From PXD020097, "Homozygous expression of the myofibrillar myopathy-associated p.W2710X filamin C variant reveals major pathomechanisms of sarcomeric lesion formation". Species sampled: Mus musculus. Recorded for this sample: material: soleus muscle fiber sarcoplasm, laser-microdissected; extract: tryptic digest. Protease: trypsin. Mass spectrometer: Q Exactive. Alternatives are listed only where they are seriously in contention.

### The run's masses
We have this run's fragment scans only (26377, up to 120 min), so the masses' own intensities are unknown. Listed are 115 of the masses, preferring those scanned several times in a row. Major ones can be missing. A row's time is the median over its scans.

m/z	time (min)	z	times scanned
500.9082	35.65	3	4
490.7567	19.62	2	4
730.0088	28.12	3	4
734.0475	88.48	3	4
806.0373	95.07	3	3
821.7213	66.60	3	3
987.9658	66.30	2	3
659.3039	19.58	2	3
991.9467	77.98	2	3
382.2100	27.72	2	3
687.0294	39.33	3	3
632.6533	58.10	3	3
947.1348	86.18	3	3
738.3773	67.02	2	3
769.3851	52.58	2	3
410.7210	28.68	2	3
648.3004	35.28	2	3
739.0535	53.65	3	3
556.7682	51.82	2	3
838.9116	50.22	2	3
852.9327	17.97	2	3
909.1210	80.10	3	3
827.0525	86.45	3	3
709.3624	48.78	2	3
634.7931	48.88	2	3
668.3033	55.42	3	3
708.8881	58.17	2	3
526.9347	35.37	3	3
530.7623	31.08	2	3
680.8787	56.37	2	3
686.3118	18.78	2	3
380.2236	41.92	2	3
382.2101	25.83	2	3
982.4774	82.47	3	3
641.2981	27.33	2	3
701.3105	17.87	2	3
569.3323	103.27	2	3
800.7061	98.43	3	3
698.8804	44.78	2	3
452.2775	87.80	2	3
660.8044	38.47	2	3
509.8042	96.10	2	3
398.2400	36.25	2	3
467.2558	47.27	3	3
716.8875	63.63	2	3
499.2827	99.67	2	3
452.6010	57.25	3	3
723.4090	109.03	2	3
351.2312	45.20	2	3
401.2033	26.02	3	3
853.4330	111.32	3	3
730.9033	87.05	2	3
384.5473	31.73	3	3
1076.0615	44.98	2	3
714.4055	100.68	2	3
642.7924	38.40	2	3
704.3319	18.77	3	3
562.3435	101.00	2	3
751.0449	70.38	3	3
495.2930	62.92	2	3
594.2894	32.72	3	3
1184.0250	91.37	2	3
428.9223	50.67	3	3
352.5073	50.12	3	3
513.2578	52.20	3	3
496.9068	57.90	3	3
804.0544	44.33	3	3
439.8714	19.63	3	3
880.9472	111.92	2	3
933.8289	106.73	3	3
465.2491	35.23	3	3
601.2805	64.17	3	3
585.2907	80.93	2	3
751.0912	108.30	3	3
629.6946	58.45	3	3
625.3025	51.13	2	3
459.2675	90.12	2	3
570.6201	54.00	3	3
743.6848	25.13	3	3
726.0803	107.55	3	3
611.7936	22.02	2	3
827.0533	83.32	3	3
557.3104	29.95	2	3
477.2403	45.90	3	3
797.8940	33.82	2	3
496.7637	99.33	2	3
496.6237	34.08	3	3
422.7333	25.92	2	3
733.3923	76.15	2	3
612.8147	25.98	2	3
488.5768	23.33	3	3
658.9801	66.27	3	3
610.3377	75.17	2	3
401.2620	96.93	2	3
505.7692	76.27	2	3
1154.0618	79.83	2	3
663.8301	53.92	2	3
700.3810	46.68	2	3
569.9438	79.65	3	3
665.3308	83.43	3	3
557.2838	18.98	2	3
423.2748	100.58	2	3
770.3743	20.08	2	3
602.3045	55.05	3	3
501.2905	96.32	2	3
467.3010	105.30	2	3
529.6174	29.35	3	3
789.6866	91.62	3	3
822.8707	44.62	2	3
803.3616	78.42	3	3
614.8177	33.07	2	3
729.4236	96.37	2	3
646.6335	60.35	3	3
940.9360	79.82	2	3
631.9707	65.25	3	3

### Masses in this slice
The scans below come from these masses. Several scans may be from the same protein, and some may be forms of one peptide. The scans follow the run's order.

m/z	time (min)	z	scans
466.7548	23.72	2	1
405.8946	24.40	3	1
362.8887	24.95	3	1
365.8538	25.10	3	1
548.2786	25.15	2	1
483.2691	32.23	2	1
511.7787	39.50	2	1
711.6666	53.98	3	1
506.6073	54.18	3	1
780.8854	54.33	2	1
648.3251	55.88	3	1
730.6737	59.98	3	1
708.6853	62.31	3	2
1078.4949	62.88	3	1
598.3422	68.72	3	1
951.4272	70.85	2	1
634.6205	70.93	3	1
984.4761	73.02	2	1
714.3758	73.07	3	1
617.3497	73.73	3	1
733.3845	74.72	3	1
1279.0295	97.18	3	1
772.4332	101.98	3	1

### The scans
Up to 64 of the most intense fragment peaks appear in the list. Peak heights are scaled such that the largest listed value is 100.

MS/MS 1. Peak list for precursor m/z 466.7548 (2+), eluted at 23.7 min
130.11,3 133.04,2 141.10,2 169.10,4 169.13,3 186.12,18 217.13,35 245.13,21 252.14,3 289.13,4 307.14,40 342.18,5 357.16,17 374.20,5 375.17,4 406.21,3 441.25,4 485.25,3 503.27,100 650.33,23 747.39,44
Leading candidate: GKPFPVC[+57.0215]K
Confidence: very high
Other contenders: none
Protein: Titin (Ttn, A2ASS6)
Peak annotations: {"307.14": "y2", "406.21": "y3", "503.27": "y4", "252.14": "y4++", "650.33": "y5", "747.39": "y6", "374.20": "y6++", "186.12": "b2", "289.13": "y2-H2O", "485.25": "y4-H2O", "169.10": "b2-NH3", "217.13": "internal PF-CO", "245.13": "internal PF", "342.18": "internal PFP", "357.16": "internal PVC[+57.0215]", "441.25": "internal PFPV", "133.04": "Imm-C(cam)"}

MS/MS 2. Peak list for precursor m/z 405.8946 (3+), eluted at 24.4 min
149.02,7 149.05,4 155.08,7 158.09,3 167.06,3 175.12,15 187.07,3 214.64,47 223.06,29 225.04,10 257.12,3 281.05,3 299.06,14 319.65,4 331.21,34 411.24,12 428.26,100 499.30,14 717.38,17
Leading candidate: TKLTSGEAPGVR
Confidence: high
Other contenders: none
Protein: Titin (Ttn, A2ASS6)
Peak annotations: {"175.12": "y1", "331.21": "y3", "428.26": "y4", "214.64": "y4++", "499.30": "y5", "717.38": "b7", "158.09": "y1-NH3", "411.24": "y4-NH3", "155.08": "internal PG", "187.07": "internal GE"}

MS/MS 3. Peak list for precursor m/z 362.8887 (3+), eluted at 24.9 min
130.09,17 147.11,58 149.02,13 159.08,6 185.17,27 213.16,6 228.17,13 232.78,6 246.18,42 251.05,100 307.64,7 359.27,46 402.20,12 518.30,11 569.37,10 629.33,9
Leading candidate: VKGTDQVLVK
Confidence: very high
Other contenders: none
Protein: Titin (Ttn, A2ASS6)
Peak annotations: {"147.11": "y1", "246.18": "y2", "359.27": "y3", "228.17": "b2", "629.33": "b6", "130.09": "y1-NH3", "569.37": "y5-NH3", "159.08": "internal GT", "185.17": "internal VL-CO", "213.16": "internal VL", "402.20": "internal KGTD"}

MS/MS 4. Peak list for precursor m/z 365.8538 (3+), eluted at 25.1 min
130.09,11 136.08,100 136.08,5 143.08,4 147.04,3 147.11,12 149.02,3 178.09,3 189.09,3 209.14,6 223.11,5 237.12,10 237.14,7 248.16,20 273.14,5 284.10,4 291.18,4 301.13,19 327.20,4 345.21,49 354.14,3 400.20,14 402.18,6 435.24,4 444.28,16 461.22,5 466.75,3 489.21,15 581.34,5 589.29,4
Leading candidate: YSTYHVPTK
Confidence: very high
Other contenders: none
Protein: Titin (Ttn, A2ASS6)
Peak annotations: {"147.11": "y1", "248.16": "y2", "345.21": "y3", "444.28": "y4", "581.34": "y5", "291.18": "y5++", "466.75": "y8++", "130.09": "y1-NH3", "327.20": "y3-H2O", "223.11": "a2", "189.09": "internal ST", "209.14": "internal HV-CO", "237.14": "internal HV", "273.14": "internal YH-CO", "301.13": "internal YH", "400.20": "internal YHV", "402.18": "internal TYH", "435.24": "internal HVPT", "489.21": "internal STYH", "136.08": "Imm-Y"}

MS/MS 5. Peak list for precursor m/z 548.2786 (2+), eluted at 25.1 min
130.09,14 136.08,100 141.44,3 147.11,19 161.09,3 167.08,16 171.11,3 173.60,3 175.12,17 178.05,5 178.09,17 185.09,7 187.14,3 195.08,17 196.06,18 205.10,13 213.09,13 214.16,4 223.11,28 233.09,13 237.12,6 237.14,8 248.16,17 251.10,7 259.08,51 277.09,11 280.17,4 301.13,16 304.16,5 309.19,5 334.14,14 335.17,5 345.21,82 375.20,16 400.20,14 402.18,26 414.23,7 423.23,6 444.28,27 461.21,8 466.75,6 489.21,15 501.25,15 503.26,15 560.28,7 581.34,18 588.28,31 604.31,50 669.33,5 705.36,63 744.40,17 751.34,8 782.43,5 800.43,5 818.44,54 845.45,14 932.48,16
Same neutral mass as scan 4, at another charge and at about the same time. The peaks in common include that scan's y1, y2, y3, y4, y5 and y8++.
Leading candidate: YSTYHVPTK
Confidence: very high
Other contenders: none
Protein: Titin (Ttn, A2ASS6)
Peak annotations: {"147.11": "y1", "248.16": "y2", "345.21": "y3", "444.28": "y4", "581.34": "y5", "744.40": "y6", "845.45": "y7", "423.23": "y7++", "932.48": "y8", "466.75": "y8++", "251.10": "b2", "751.34": "b6", "130.09": "y1-NH3", "414.23": "y7-H2O++", "233.09": "b2-H2O", "334.14": "b3-H2O", "223.11": "a2", "237.14": "internal HV", "301.13": "internal YH", "400.20": "internal YHV", "402.18": "internal TYH", "489.21": "internal STYH", "501.25": "internal TYHV", "136.08": "Imm-Y"}
Likely interfering peptide: EM[+15.9949]LTTQAER [z=2] - y1 175.12, b2 277.09, y2 304.16, y3 375.20, y4 503.26, y5 604.31, y6 705.36, y7 818.44

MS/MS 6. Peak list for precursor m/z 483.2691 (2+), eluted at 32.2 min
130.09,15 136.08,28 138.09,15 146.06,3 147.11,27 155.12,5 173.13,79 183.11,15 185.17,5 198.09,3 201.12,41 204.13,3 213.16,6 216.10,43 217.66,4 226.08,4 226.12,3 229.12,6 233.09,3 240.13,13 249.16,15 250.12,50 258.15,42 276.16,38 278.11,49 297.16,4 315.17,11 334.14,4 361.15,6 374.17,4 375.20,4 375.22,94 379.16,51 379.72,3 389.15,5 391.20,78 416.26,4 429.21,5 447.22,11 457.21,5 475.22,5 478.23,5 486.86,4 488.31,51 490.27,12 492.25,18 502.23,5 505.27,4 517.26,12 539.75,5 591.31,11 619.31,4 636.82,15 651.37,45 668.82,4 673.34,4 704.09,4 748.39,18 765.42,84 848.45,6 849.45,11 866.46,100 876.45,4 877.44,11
Leading candidate: VTNYIVEK
Confidence: very high
Other contenders: none
Protein: Titin (Ttn, A2ASS6)
Peak annotations: {"147.11": "y1", "276.16": "y2", "375.22": "y3", "488.31": "y4", "651.37": "y5", "765.42": "y6", "866.46": "y7", "201.12": "b2", "315.17": "b3", "478.23": "b4", "591.31": "b5", "130.09": "y1-NH3", "258.15": "y2-H2O", "748.39": "y6-NH3", "848.45": "y7-H2O", "849.45": "y7-NH3", "183.11": "b2-H2O", "297.16": "b3-H2O", "173.13": "a2", "185.17": "internal IV-CO", "198.09": "internal TN-H2O", "213.16": "internal IV", "216.10": "internal TN", "229.12": "internal VE", "250.12": "internal NY-CO", "278.11": "internal NY", "361.15": "internal TNY-H2O", "379.16": "internal TNY", "391.20": "internal NYI", "490.27": "internal NYIV", "492.25": "internal TNYI", "505.27": "internal YIVE", "136.08": "Imm-Y"}

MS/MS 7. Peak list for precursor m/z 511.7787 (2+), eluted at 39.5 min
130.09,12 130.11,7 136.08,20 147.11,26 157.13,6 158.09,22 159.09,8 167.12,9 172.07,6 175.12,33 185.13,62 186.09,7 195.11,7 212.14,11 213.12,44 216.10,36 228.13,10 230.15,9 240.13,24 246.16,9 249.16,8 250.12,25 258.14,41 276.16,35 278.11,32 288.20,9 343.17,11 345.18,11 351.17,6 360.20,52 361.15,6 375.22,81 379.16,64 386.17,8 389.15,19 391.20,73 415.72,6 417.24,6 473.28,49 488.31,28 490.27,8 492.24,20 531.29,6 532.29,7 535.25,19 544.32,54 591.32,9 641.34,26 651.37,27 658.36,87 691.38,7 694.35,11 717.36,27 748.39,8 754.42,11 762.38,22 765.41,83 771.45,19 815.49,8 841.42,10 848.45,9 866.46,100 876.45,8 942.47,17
Relative to scan 6, the neutral mass is about 57.02 Da heavier. Shared peaks include scan 6's y1, y2, y3, y4, y5, y6 and y7. Moved by the same mass: that scan's b2 to 258.14, b4 to 535.25.
Leading candidate: [+57.0215]-VTNYIVEK
Confidence: moderate
Other contenders: none
Protein: Titin (Ttn, A2ASS6), if the peptide is right
Peak annotations: {"147.11": "y1", "276.16": "y2", "375.22": "y3", "488.31": "y4", "651.37": "y5", "765.41": "y6", "866.46": "y7", "258.14": "b2", "535.25": "b4", "876.45": "b7", "130.09": "y1-NH3", "748.39": "y6-NH3", "848.45": "y7-H2O", "240.13": "b2-H2O", "230.15": "a2", "361.15": "internal TNY-H2O", "379.16": "internal TNY", "391.20": "internal NYI", "490.27": "internal NYIV", "492.24": "internal TNYI", "136.08": "Imm-Y"}

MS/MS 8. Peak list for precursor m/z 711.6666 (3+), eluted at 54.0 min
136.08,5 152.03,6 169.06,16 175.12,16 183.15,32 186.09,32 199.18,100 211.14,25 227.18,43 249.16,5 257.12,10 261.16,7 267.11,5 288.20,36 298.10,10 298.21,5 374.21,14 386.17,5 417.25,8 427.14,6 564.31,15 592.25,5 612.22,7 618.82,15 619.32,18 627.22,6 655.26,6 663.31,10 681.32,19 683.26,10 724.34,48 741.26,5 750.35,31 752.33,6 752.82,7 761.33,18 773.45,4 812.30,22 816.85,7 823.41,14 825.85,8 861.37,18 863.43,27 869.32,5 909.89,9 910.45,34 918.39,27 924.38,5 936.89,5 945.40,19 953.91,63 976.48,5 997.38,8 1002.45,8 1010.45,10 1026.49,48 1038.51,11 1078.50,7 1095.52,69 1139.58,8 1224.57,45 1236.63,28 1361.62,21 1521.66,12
Leading candidate: LLANAEC[+57.0215]HEGQSVC[+57.0215]FEIR
Confidence: very high
Other contenders: none
Protein: Titin (Ttn, A2ASS6)
Peak annotations: {"175.12": "y1", "288.20": "y2", "417.25": "y3", "564.31": "y4", "724.34": "y5", "823.41": "y6", "910.45": "y7", "1038.51": "y8", "1095.52": "y9", "1224.57": "y10", "1361.62": "y11", "681.32": "y11++", "1521.66": "y12", "761.33": "y12++", "825.85": "y13++", "861.37": "y14++", "918.39": "y15++", "953.91": "y16++", "1010.45": "y17++", "227.18": "b2", "298.21": "b3", "1078.50": "y9-NH3", "752.33": "y12-H2O++", "752.82": "y12-NH3++", "816.85": "y13-H2O++", "909.89": "y15-NH3++", "945.40": "y16-NH3++", "199.18": "a2", "257.12": "internal ANA", "267.11": "internal HE", "298.10": "internal C[+57.0215]H", "386.17": "internal ANAE", "427.14": "internal EC[+57.0215]H"}
Likely interfering peptide: GQPLYLSC[+57.0215]ELNK [z=2] - b2 186.09, y2 261.16, y5 663.31, y6 750.35, y7 863.43, y8 1026.49, y9 1139.58, y10 1236.63

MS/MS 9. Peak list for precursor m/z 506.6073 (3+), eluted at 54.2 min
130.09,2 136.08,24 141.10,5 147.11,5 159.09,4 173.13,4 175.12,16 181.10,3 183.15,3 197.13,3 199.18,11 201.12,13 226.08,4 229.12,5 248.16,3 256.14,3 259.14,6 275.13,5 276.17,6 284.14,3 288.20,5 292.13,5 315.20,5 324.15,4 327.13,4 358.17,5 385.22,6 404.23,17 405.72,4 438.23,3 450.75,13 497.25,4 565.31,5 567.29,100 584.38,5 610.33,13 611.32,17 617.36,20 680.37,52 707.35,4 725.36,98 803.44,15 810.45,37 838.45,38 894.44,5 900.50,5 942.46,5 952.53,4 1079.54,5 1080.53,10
Leading candidate: DIRPENIIYQTR
Confidence: very high
Other contenders: none
Protein: Titin (Ttn, A2ASS6)
Peak annotations: {"175.12": "y1", "276.17": "y2", "404.23": "y3", "567.29": "y4", "680.37": "y5", "229.12": "b2", "385.22": "b3", "611.32": "b5", "725.36": "b6", "838.45": "b7", "259.14": "y2-NH3", "707.35": "b6-H2O", "201.12": "a2", "810.45": "a7", "292.13": "internal YQ", "497.25": "internal RPEN", "136.08": "Imm-Y"}

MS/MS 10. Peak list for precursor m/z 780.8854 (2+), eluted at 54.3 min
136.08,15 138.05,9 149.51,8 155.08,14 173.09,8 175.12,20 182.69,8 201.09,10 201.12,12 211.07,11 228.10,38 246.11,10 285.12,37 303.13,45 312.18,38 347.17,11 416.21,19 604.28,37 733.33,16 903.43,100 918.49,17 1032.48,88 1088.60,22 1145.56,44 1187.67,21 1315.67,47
Leading candidate: [+57.0215]-STGLIEGLEYEHR
Confidence: moderate
Other contenders: none
Protein: Titin (Ttn, A2ASS6), if the peptide is right
Peak annotations: {"175.12": "y1", "312.18": "y2", "604.28": "y4", "733.33": "y5", "903.43": "y7", "1032.48": "y8", "1145.56": "y9", "1315.67": "y11", "246.11": "b2", "303.13": "b3", "416.21": "b4", "228.10": "b2-H2O", "285.12": "b3-H2O", "136.08": "Imm-Y"}

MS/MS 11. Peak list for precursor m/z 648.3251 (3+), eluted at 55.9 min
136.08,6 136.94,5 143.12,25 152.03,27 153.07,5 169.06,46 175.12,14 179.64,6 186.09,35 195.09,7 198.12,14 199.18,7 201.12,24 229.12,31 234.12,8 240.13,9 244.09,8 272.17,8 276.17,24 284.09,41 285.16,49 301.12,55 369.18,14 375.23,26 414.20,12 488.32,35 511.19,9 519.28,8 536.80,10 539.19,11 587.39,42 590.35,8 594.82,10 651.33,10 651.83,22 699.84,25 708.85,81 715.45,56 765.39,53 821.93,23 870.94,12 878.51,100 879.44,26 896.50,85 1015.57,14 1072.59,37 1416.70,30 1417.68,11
Leading candidate: GQDLIDNN[+0.9840]GHYQVIVTR
Confidence: high
Other contenders: GQDLIDN[+0.9840]NGHYQVIVTR (very low)
Protein: Titin (Ttn, A2ASS6)
Peak annotations for the first candidate: {"175.12": "y1", "276.17": "y2", "375.23": "y3", "488.32": "y4", "587.39": "y5", "715.45": "y6", "878.51": "y7", "1015.57": "y8", "1072.59": "y9", "536.80": "y9++", "651.33": "y11++", "1416.70": "y12", "708.85": "y12++", "765.39": "y13++", "821.93": "y14++", "879.44": "y15++", "186.09": "b2", "301.12": "b3", "414.20": "b4", "699.84": "y12-H2O++", "870.94": "y15-NH3++", "169.06": "b2-NH3", "284.09": "b3-NH3", "195.09": "internal GH", "201.12": "internal VT", "229.12": "internal DL", "244.09": "internal QD", "136.08": "Imm-Y"}

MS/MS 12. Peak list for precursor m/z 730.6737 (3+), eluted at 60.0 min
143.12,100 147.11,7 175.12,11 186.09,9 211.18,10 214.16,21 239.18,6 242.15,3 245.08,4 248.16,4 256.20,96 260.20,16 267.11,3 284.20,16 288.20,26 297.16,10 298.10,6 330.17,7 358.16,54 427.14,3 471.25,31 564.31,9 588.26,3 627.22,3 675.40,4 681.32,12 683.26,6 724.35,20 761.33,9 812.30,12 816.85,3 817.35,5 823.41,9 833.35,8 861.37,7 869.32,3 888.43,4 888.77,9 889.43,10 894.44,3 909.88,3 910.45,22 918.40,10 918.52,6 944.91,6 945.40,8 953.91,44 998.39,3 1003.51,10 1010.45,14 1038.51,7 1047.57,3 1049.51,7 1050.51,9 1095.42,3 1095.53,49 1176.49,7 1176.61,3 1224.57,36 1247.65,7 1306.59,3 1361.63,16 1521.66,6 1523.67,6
Against scan 8, the neutral mass is about 57.02 Da heavier. Recurring here: that scan's y11, y11++, y12, y12++, y14++, y15++, y16++ and y17++. Shifted by that mass: that scan's b2 to 284.20.
Leading candidate: [+57.0215]-LLANAEC[+57.0215]HEGQSVC[+57.0215]FEIR
Confidence: high
Other contenders: none
Protein: Titin (Ttn, A2ASS6)
Peak annotations: {"175.12": "y1", "288.20": "y2", "564.31": "y4", "724.35": "y5", "823.41": "y6", "910.45": "y7", "1038.51": "y8", "1095.53": "y9", "1224.57": "y10", "1361.63": "y11", "681.32": "y11++", "1521.66": "y12", "761.33": "y12++", "861.37": "y14++", "918.40": "y15++", "953.91": "y16++", "1010.45": "y17++", "284.20": "b2", "816.85": "y13-H2O++", "817.35": "y13-NH3++", "909.88": "y15-NH3++", "944.91": "y16-H2O++", "945.40": "y16-NH3++", "143.12": "a1", "256.20": "a2", "186.09": "internal AN", "267.11": "internal HE", "298.10": "internal C[+57.0215]H", "427.14": "internal EC[+57.0215]H"}

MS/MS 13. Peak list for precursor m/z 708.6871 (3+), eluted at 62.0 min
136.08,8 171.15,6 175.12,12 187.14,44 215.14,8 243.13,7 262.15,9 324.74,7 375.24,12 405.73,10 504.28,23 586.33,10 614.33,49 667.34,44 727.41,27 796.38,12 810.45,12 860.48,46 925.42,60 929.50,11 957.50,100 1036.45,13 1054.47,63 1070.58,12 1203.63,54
Leading candidate: RQVTEITEIEEEYEISR
Confidence: very high
Other contenders: none
Protein: Titin (Ttn, A2ASS6)
Peak annotations: {"175.12": "y1", "262.15": "y2", "375.24": "y3", "504.28": "y4", "667.34": "y5", "796.38": "y6", "925.42": "y7", "1054.47": "y8", "614.33": "b5", "727.41": "b6", "957.50": "b8", "1070.58": "b9", "1036.45": "y8-H2O", "810.45": "b7-H2O", "405.73": "b7-H2O++", "586.33": "a5", "929.50": "a8", "187.14": "internal IT-CO", "215.14": "internal IT", "243.13": "internal EI", "136.08": "Imm-Y"}

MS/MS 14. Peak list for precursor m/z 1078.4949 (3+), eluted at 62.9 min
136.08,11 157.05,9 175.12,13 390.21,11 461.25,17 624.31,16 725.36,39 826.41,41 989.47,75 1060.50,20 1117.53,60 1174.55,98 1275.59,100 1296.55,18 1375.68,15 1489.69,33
Leading candidate: AVC[+57.0215]TNYKGEASDYATLDVTGGAYTTYASQR
Confidence: high
Other contenders: none
Protein: Titin (Ttn, A2ASS6)
Peak annotations: {"175.12": "y1", "390.21": "y3", "461.25": "y4", "624.31": "y5", "725.36": "y6", "826.41": "y7", "989.47": "y8", "1060.50": "y9", "1117.53": "y10", "1174.55": "y11", "1275.59": "y12", "1489.69": "y14", "1296.55": "b12", "136.08": "Imm-Y"}

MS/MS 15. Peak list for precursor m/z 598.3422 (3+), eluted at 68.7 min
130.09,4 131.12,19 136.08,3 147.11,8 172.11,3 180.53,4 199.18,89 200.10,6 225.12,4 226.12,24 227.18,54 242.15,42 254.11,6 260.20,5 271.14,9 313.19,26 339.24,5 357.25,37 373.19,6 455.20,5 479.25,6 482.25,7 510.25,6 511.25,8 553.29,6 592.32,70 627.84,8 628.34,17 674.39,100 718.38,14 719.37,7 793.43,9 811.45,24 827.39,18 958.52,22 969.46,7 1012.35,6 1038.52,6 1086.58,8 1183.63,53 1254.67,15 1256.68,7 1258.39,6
Leading candidate: LLLQAAPQFHPGYPLK
Confidence: very high
Other contenders: none
Protein: Titin (Ttn, A2ASS6)
Peak annotations: {"147.11": "y1", "260.20": "y2", "357.25": "y3", "674.39": "y6", "811.45": "y7", "958.52": "y8", "1086.58": "y9", "1183.63": "y10", "592.32": "y10++", "1254.67": "y11", "627.84": "y11++", "227.18": "b2", "130.09": "y1-NH3", "339.24": "y3-H2O", "1256.68": "b12-NH3", "199.18": "a2", "172.11": "internal QA-CO", "200.10": "internal QA", "226.12": "internal PQ", "242.15": "internal LQ", "271.14": "internal QAA", "313.19": "internal LQA", "373.19": "internal PQF", "455.20": "internal HPGY", "510.25": "internal PQFH", "136.08": "Imm-Y"}

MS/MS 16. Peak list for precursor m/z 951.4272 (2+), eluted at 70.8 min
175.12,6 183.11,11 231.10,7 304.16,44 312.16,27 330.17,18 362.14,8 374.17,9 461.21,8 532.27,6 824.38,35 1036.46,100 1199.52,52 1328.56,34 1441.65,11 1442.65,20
Leading candidate: VTEMLEYPDYELDER
Confidence: very high
Other contenders: none
Protein: Titin (Ttn, A2ASS6)
Peak annotations: {"175.12": "y1", "304.16": "y2", "532.27": "y4", "824.38": "y6", "1036.46": "y8", "1199.52": "y9", "1328.56": "y10", "1441.65": "y11", "330.17": "b3", "461.21": "b4", "183.11": "b2-H2O", "312.16": "b3-H2O", "231.10": "internal TE", "362.14": "internal TEM", "374.17": "internal EML"}

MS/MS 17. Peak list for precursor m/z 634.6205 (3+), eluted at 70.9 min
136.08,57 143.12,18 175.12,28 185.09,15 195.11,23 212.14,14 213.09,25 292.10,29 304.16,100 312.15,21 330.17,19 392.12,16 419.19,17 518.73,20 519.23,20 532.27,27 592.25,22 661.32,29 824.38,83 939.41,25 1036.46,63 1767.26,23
Same neutral mass as scan 16, at another charge and at about the same time. Recurring here: that scan's b3, y1, y2, y4, y6 and y8.
Leading candidate: VTEMLEYPDYELDER
Confidence: very high
Other contenders: none
Protein: Titin (Ttn, A2ASS6)
Peak annotations: {"175.12": "y1", "304.16": "y2", "419.19": "y3", "532.27": "y4", "661.32": "y5", "824.38": "y6", "939.41": "y7", "1036.46": "y8", "518.73": "y8++", "330.17": "b3", "312.15": "b3-H2O", "185.09": "internal PD-CO", "213.09": "internal PD", "136.08": "Imm-Y", "519.23": "y8++ 13C"}

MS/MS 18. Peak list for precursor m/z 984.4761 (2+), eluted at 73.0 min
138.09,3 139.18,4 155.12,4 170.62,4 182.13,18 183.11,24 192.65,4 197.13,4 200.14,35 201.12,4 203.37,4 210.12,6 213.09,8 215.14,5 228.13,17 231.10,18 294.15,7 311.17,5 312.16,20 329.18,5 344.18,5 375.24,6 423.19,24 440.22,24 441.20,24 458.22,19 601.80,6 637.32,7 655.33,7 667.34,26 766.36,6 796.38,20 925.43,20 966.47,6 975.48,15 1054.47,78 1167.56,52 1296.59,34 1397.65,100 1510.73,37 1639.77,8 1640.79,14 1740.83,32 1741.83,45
Relative to scan 13, this peptide measures about 156.10 Da lighter. The peaks in common include that scan's y3, y5, y6, y7 and y8. Shifted by that mass: scan 13's b5 to 458.22 (b4 here).
Leading candidate: QVTEITEIEEEYEISR
Confidence: very high
Other contenders: none
Protein: Titin (Ttn, A2ASS6)
Peak annotations: {"375.24": "y3", "667.34": "y5", "796.38": "y6", "925.43": "y7", "1054.47": "y8", "1167.56": "y9", "1296.59": "y10", "1397.65": "y11", "1510.73": "y12", "1639.77": "y13", "1740.83": "y14", "228.13": "b2", "329.18": "b3", "458.22": "b4", "210.12": "b2-H2O", "311.17": "b3-H2O", "312.16": "b3-NH3", "440.22": "b4-H2O", "441.20": "b4-NH3", "655.33": "b6-NH3", "200.14": "a2", "975.48": "p-H2O++", "183.11": "internal VT-H2O", "197.13": "internal IT-H2O", "201.12": "internal VT", "213.09": "internal TE-H2O", "215.14": "internal IT", "231.10": "internal TE", "344.18": "internal TEI", "1640.79": "y13 13C", "1741.83": "y14 13C"}

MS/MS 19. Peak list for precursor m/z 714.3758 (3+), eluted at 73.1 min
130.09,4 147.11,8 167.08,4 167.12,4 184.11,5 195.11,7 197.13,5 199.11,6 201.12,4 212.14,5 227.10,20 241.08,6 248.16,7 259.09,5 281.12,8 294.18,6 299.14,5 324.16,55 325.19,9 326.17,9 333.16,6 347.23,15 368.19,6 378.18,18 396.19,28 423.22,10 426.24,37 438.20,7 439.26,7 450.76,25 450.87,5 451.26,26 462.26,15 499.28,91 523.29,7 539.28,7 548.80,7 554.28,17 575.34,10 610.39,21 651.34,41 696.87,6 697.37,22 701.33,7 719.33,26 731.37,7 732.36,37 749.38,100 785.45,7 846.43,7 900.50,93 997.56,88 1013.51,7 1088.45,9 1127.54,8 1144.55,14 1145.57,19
Leading candidate: TPLNPPEPPSNPPEVLDVTK
Confidence: very high
Other contenders: none
Protein: Titin (Ttn, A2ASS6)
Peak annotations: {"147.11": "y1", "248.16": "y2", "347.23": "y3", "462.26": "y4", "575.34": "y5", "900.50": "y8", "450.76": "y8++", "997.56": "y9", "499.28": "y9++", "696.87": "y13++", "199.11": "b2", "426.24": "b4", "523.29": "b5", "749.38": "b7", "846.43": "b8", "1144.55": "b11", "130.09": "y1-NH3", "785.45": "y7-H2O", "294.18": "b3-H2O", "731.37": "b7-H2O", "732.36": "b7-NH3", "1127.54": "b11-NH3", "167.12": "internal PP-CO", "195.11": "internal PP", "201.12": "internal VT", "227.10": "internal PE", "281.12": "internal PSN-H2O", "299.14": "internal PSN", "324.16": "internal PPE", "325.19": "internal PLN", "326.17": "internal PEV", "396.19": "internal PPSN", "423.22": "internal PPEV", "438.20": "internal NPPE", "439.26": "internal PEVL", "554.28": "internal PEVLD", "651.34": "internal PPEVLD", "451.26": "y8++ 13C", "1145.57": "b11 13C"}

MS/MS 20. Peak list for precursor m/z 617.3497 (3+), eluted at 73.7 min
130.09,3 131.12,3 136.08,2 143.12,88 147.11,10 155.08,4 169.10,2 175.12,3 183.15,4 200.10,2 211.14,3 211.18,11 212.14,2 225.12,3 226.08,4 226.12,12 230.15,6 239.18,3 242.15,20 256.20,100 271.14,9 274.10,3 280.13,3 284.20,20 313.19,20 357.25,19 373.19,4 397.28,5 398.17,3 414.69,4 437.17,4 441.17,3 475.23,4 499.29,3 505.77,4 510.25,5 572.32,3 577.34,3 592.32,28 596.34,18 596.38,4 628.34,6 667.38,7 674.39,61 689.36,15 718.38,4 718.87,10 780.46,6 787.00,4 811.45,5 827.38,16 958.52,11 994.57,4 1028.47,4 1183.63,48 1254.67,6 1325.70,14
Against scan 15, this peptide measures about 57.02 Da heavier. Shared peaks include that scan's y1, y3, y6, y7, y8, y10, y10++ and y11. Shifted by that mass: that scan's b2 to 284.20.
Leading candidate: [+57.0215]-LLLQAAPQFHPGYPLK
Confidence: moderate
Other contenders: none
Protein: Titin (Ttn, A2ASS6), if the peptide is right
Peak annotations: {"147.11": "y1", "357.25": "y3", "577.34": "y5", "674.39": "y6", "811.45": "y7", "958.52": "y8", "1183.63": "y10", "592.32": "y10++", "1254.67": "y11", "1325.70": "y12", "284.20": "b2", "397.28": "b3", "596.38": "b5", "130.09": "y1-NH3", "718.87": "y13-NH3++", "143.12": "a1", "256.20": "a2", "155.08": "internal PG", "169.10": "internal AP", "183.15": "internal PL-CO", "200.10": "internal QA", "211.14": "internal PL", "226.12": "internal PQ", "242.15": "internal LQ", "271.14": "internal QAA", "313.19": "internal LQA", "373.19": "internal PQF", "510.25": "internal PQFH", "136.08": "Imm-Y"}

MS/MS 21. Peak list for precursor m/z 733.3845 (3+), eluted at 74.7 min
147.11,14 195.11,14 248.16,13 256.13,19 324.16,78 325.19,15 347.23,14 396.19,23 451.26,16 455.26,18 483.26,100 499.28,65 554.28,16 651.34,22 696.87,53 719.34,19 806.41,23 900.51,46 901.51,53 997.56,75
Leading candidate: [+57.0215]-TPLNPPEPPSNPPEVLDVTK
Confidence: very low
Other contenders: none
Protein: Titin (Ttn, A2ASS6), if the peptide is right
Peak annotations: {"147.11": "y1", "248.16": "y2", "347.23": "y3", "900.51": "y8", "997.56": "y9", "499.28": "y9++", "696.87": "y13++", "256.13": "b2", "483.26": "b4", "806.41": "b7", "455.26": "a4", "195.11": "internal PP", "324.16": "internal PPE", "325.19": "internal PLN", "396.19": "internal PPSN", "554.28": "internal PEVLD", "651.34": "internal PPEVLD", "901.51": "y8 13C"}

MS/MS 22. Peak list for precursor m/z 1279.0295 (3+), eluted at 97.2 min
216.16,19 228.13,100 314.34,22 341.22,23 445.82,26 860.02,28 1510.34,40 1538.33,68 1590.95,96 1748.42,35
Leading candidate: VQLSNAFGTVDATLDVEIQDKPDKPTGPIVIEALLK
Confidence: low
Other contenders: none
Protein: Titin (Ttn, A2ASS6), if the peptide is right
Peak annotations: {"1590.95": "y15", "860.02": "y16++", "1538.33": "y29++", "228.13": "b2", "341.22": "b3"}

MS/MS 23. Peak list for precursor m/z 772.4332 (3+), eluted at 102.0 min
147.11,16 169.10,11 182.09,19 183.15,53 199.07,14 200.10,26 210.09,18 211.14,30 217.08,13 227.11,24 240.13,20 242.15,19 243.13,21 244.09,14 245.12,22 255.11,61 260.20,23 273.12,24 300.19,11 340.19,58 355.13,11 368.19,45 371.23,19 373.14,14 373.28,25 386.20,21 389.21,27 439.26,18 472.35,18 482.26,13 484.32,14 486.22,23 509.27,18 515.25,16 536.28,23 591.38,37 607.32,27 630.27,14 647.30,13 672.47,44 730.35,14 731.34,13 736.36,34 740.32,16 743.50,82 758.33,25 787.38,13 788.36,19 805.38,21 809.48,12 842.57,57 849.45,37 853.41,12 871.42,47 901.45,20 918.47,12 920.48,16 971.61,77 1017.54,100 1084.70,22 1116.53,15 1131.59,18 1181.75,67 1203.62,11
Leading candidate: VSAQNTFGISEPLEVASIVIIK
Confidence: very high
Other contenders: none
Protein: Titin (Ttn, A2ASS6)
Peak annotations: {"147.11": "y1", "260.20": "y2", "373.28": "y3", "472.35": "y4", "672.47": "y6", "743.50": "y7", "842.57": "y8", "971.61": "y9", "1084.70": "y10", "1181.75": "y11", "591.38": "y11++", "386.20": "b4", "805.38": "b8", "918.47": "b9", "169.10": "b2-H2O", "240.13": "b3-H2O", "368.19": "b4-H2O", "730.35": "b7-H2O", "731.34": "b7-NH3", "787.38": "b8-H2O", "788.36": "b8-NH3", "901.45": "b9-NH3", "1116.53": "b11-H2O", "183.15": "internal PL-CO", "199.07": "internal SE-H2O", "200.10": "internal AQ", "211.14": "internal PL", "217.08": "internal SE", "243.13": "internal LE", "300.19": "internal SIV", "340.19": "internal EPL", "371.23": "internal VASI", "439.26": "internal PLEV"}

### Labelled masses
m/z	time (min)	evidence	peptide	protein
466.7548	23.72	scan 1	GKPFPVC[+57.0215]K	Ttn
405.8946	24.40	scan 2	TKLTSGEAPGVR	Ttn
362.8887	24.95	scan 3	VKGTDQVLVK	Ttn
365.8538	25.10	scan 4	YSTYHVPTK	Ttn
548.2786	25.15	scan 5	YSTYHVPTK	Ttn
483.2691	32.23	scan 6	VTNYIVEK	Ttn
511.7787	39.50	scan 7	[+57.0215]-VTNYIVEK (uncertain)	Ttn, if the peptide is right
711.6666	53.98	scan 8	LLANAEC[+57.0215]HEGQSVC[+57.0215]FEIR	Ttn
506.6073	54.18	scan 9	DIRPENIIYQTR	Ttn
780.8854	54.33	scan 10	[+57.0215]-STGLIEGLEYEHR (uncertain)	Ttn, if the peptide is right
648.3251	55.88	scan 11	GQDLIDNN[+0.9840]GHYQVIVTR (site uncertain)	Ttn
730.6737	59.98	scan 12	[+57.0215]-LLANAEC[+57.0215]HEGQSVC[+57.0215]FEIR	Ttn
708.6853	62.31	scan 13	RQVTEITEIEEEYEISR	Ttn
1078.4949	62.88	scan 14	AVC[+57.0215]TNYKGEASDYATLDVTGGAYTTYASQR	Ttn
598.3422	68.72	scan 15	LLLQAAPQFHPGYPLK	Ttn
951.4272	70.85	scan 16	VTEMLEYPDYELDER	Ttn
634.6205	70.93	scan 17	VTEMLEYPDYELDER	Ttn
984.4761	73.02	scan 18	QVTEITEIEEEYEISR	Ttn
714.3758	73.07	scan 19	TPLNPPEPPSNPPEVLDVTK	Ttn
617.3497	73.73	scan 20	[+57.0215]-LLLQAAPQFHPGYPLK (uncertain)	Ttn, if the peptide is right
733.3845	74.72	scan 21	[+57.0215]-TPLNPPEPPSNPPEVLDVTK (only a guess)	Ttn, if the peptide is right
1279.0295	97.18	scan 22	VQLSNAFGTVDATLDVEIQDKPDKPTGPIVIEALLK (uncertain)	Ttn, if the peptide is right
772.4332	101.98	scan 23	VSAQNTFGISEPLEVASIVIIK	Ttn

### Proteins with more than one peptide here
- Scans 1, 2, 3, 4, 5, 6, 8, 9, 11, 12, 13, 14, 15, 16, 17, 18, 19 and 23: 15 peptides of Titin (Ttn, A2ASS6). These scans cover residues 31916-31930, 31951-31958, 32113-32132, 32314-32325, 32409-32424, 32587-32608, 32853-32869, 32942-32949, 33073-33082, 33160-33171, 33588-33605, 33949-33957, 34028-34044 and 34235-34264 of its 35213 residues. Scans 7, 10, 20, 21 and 22 may belong here too.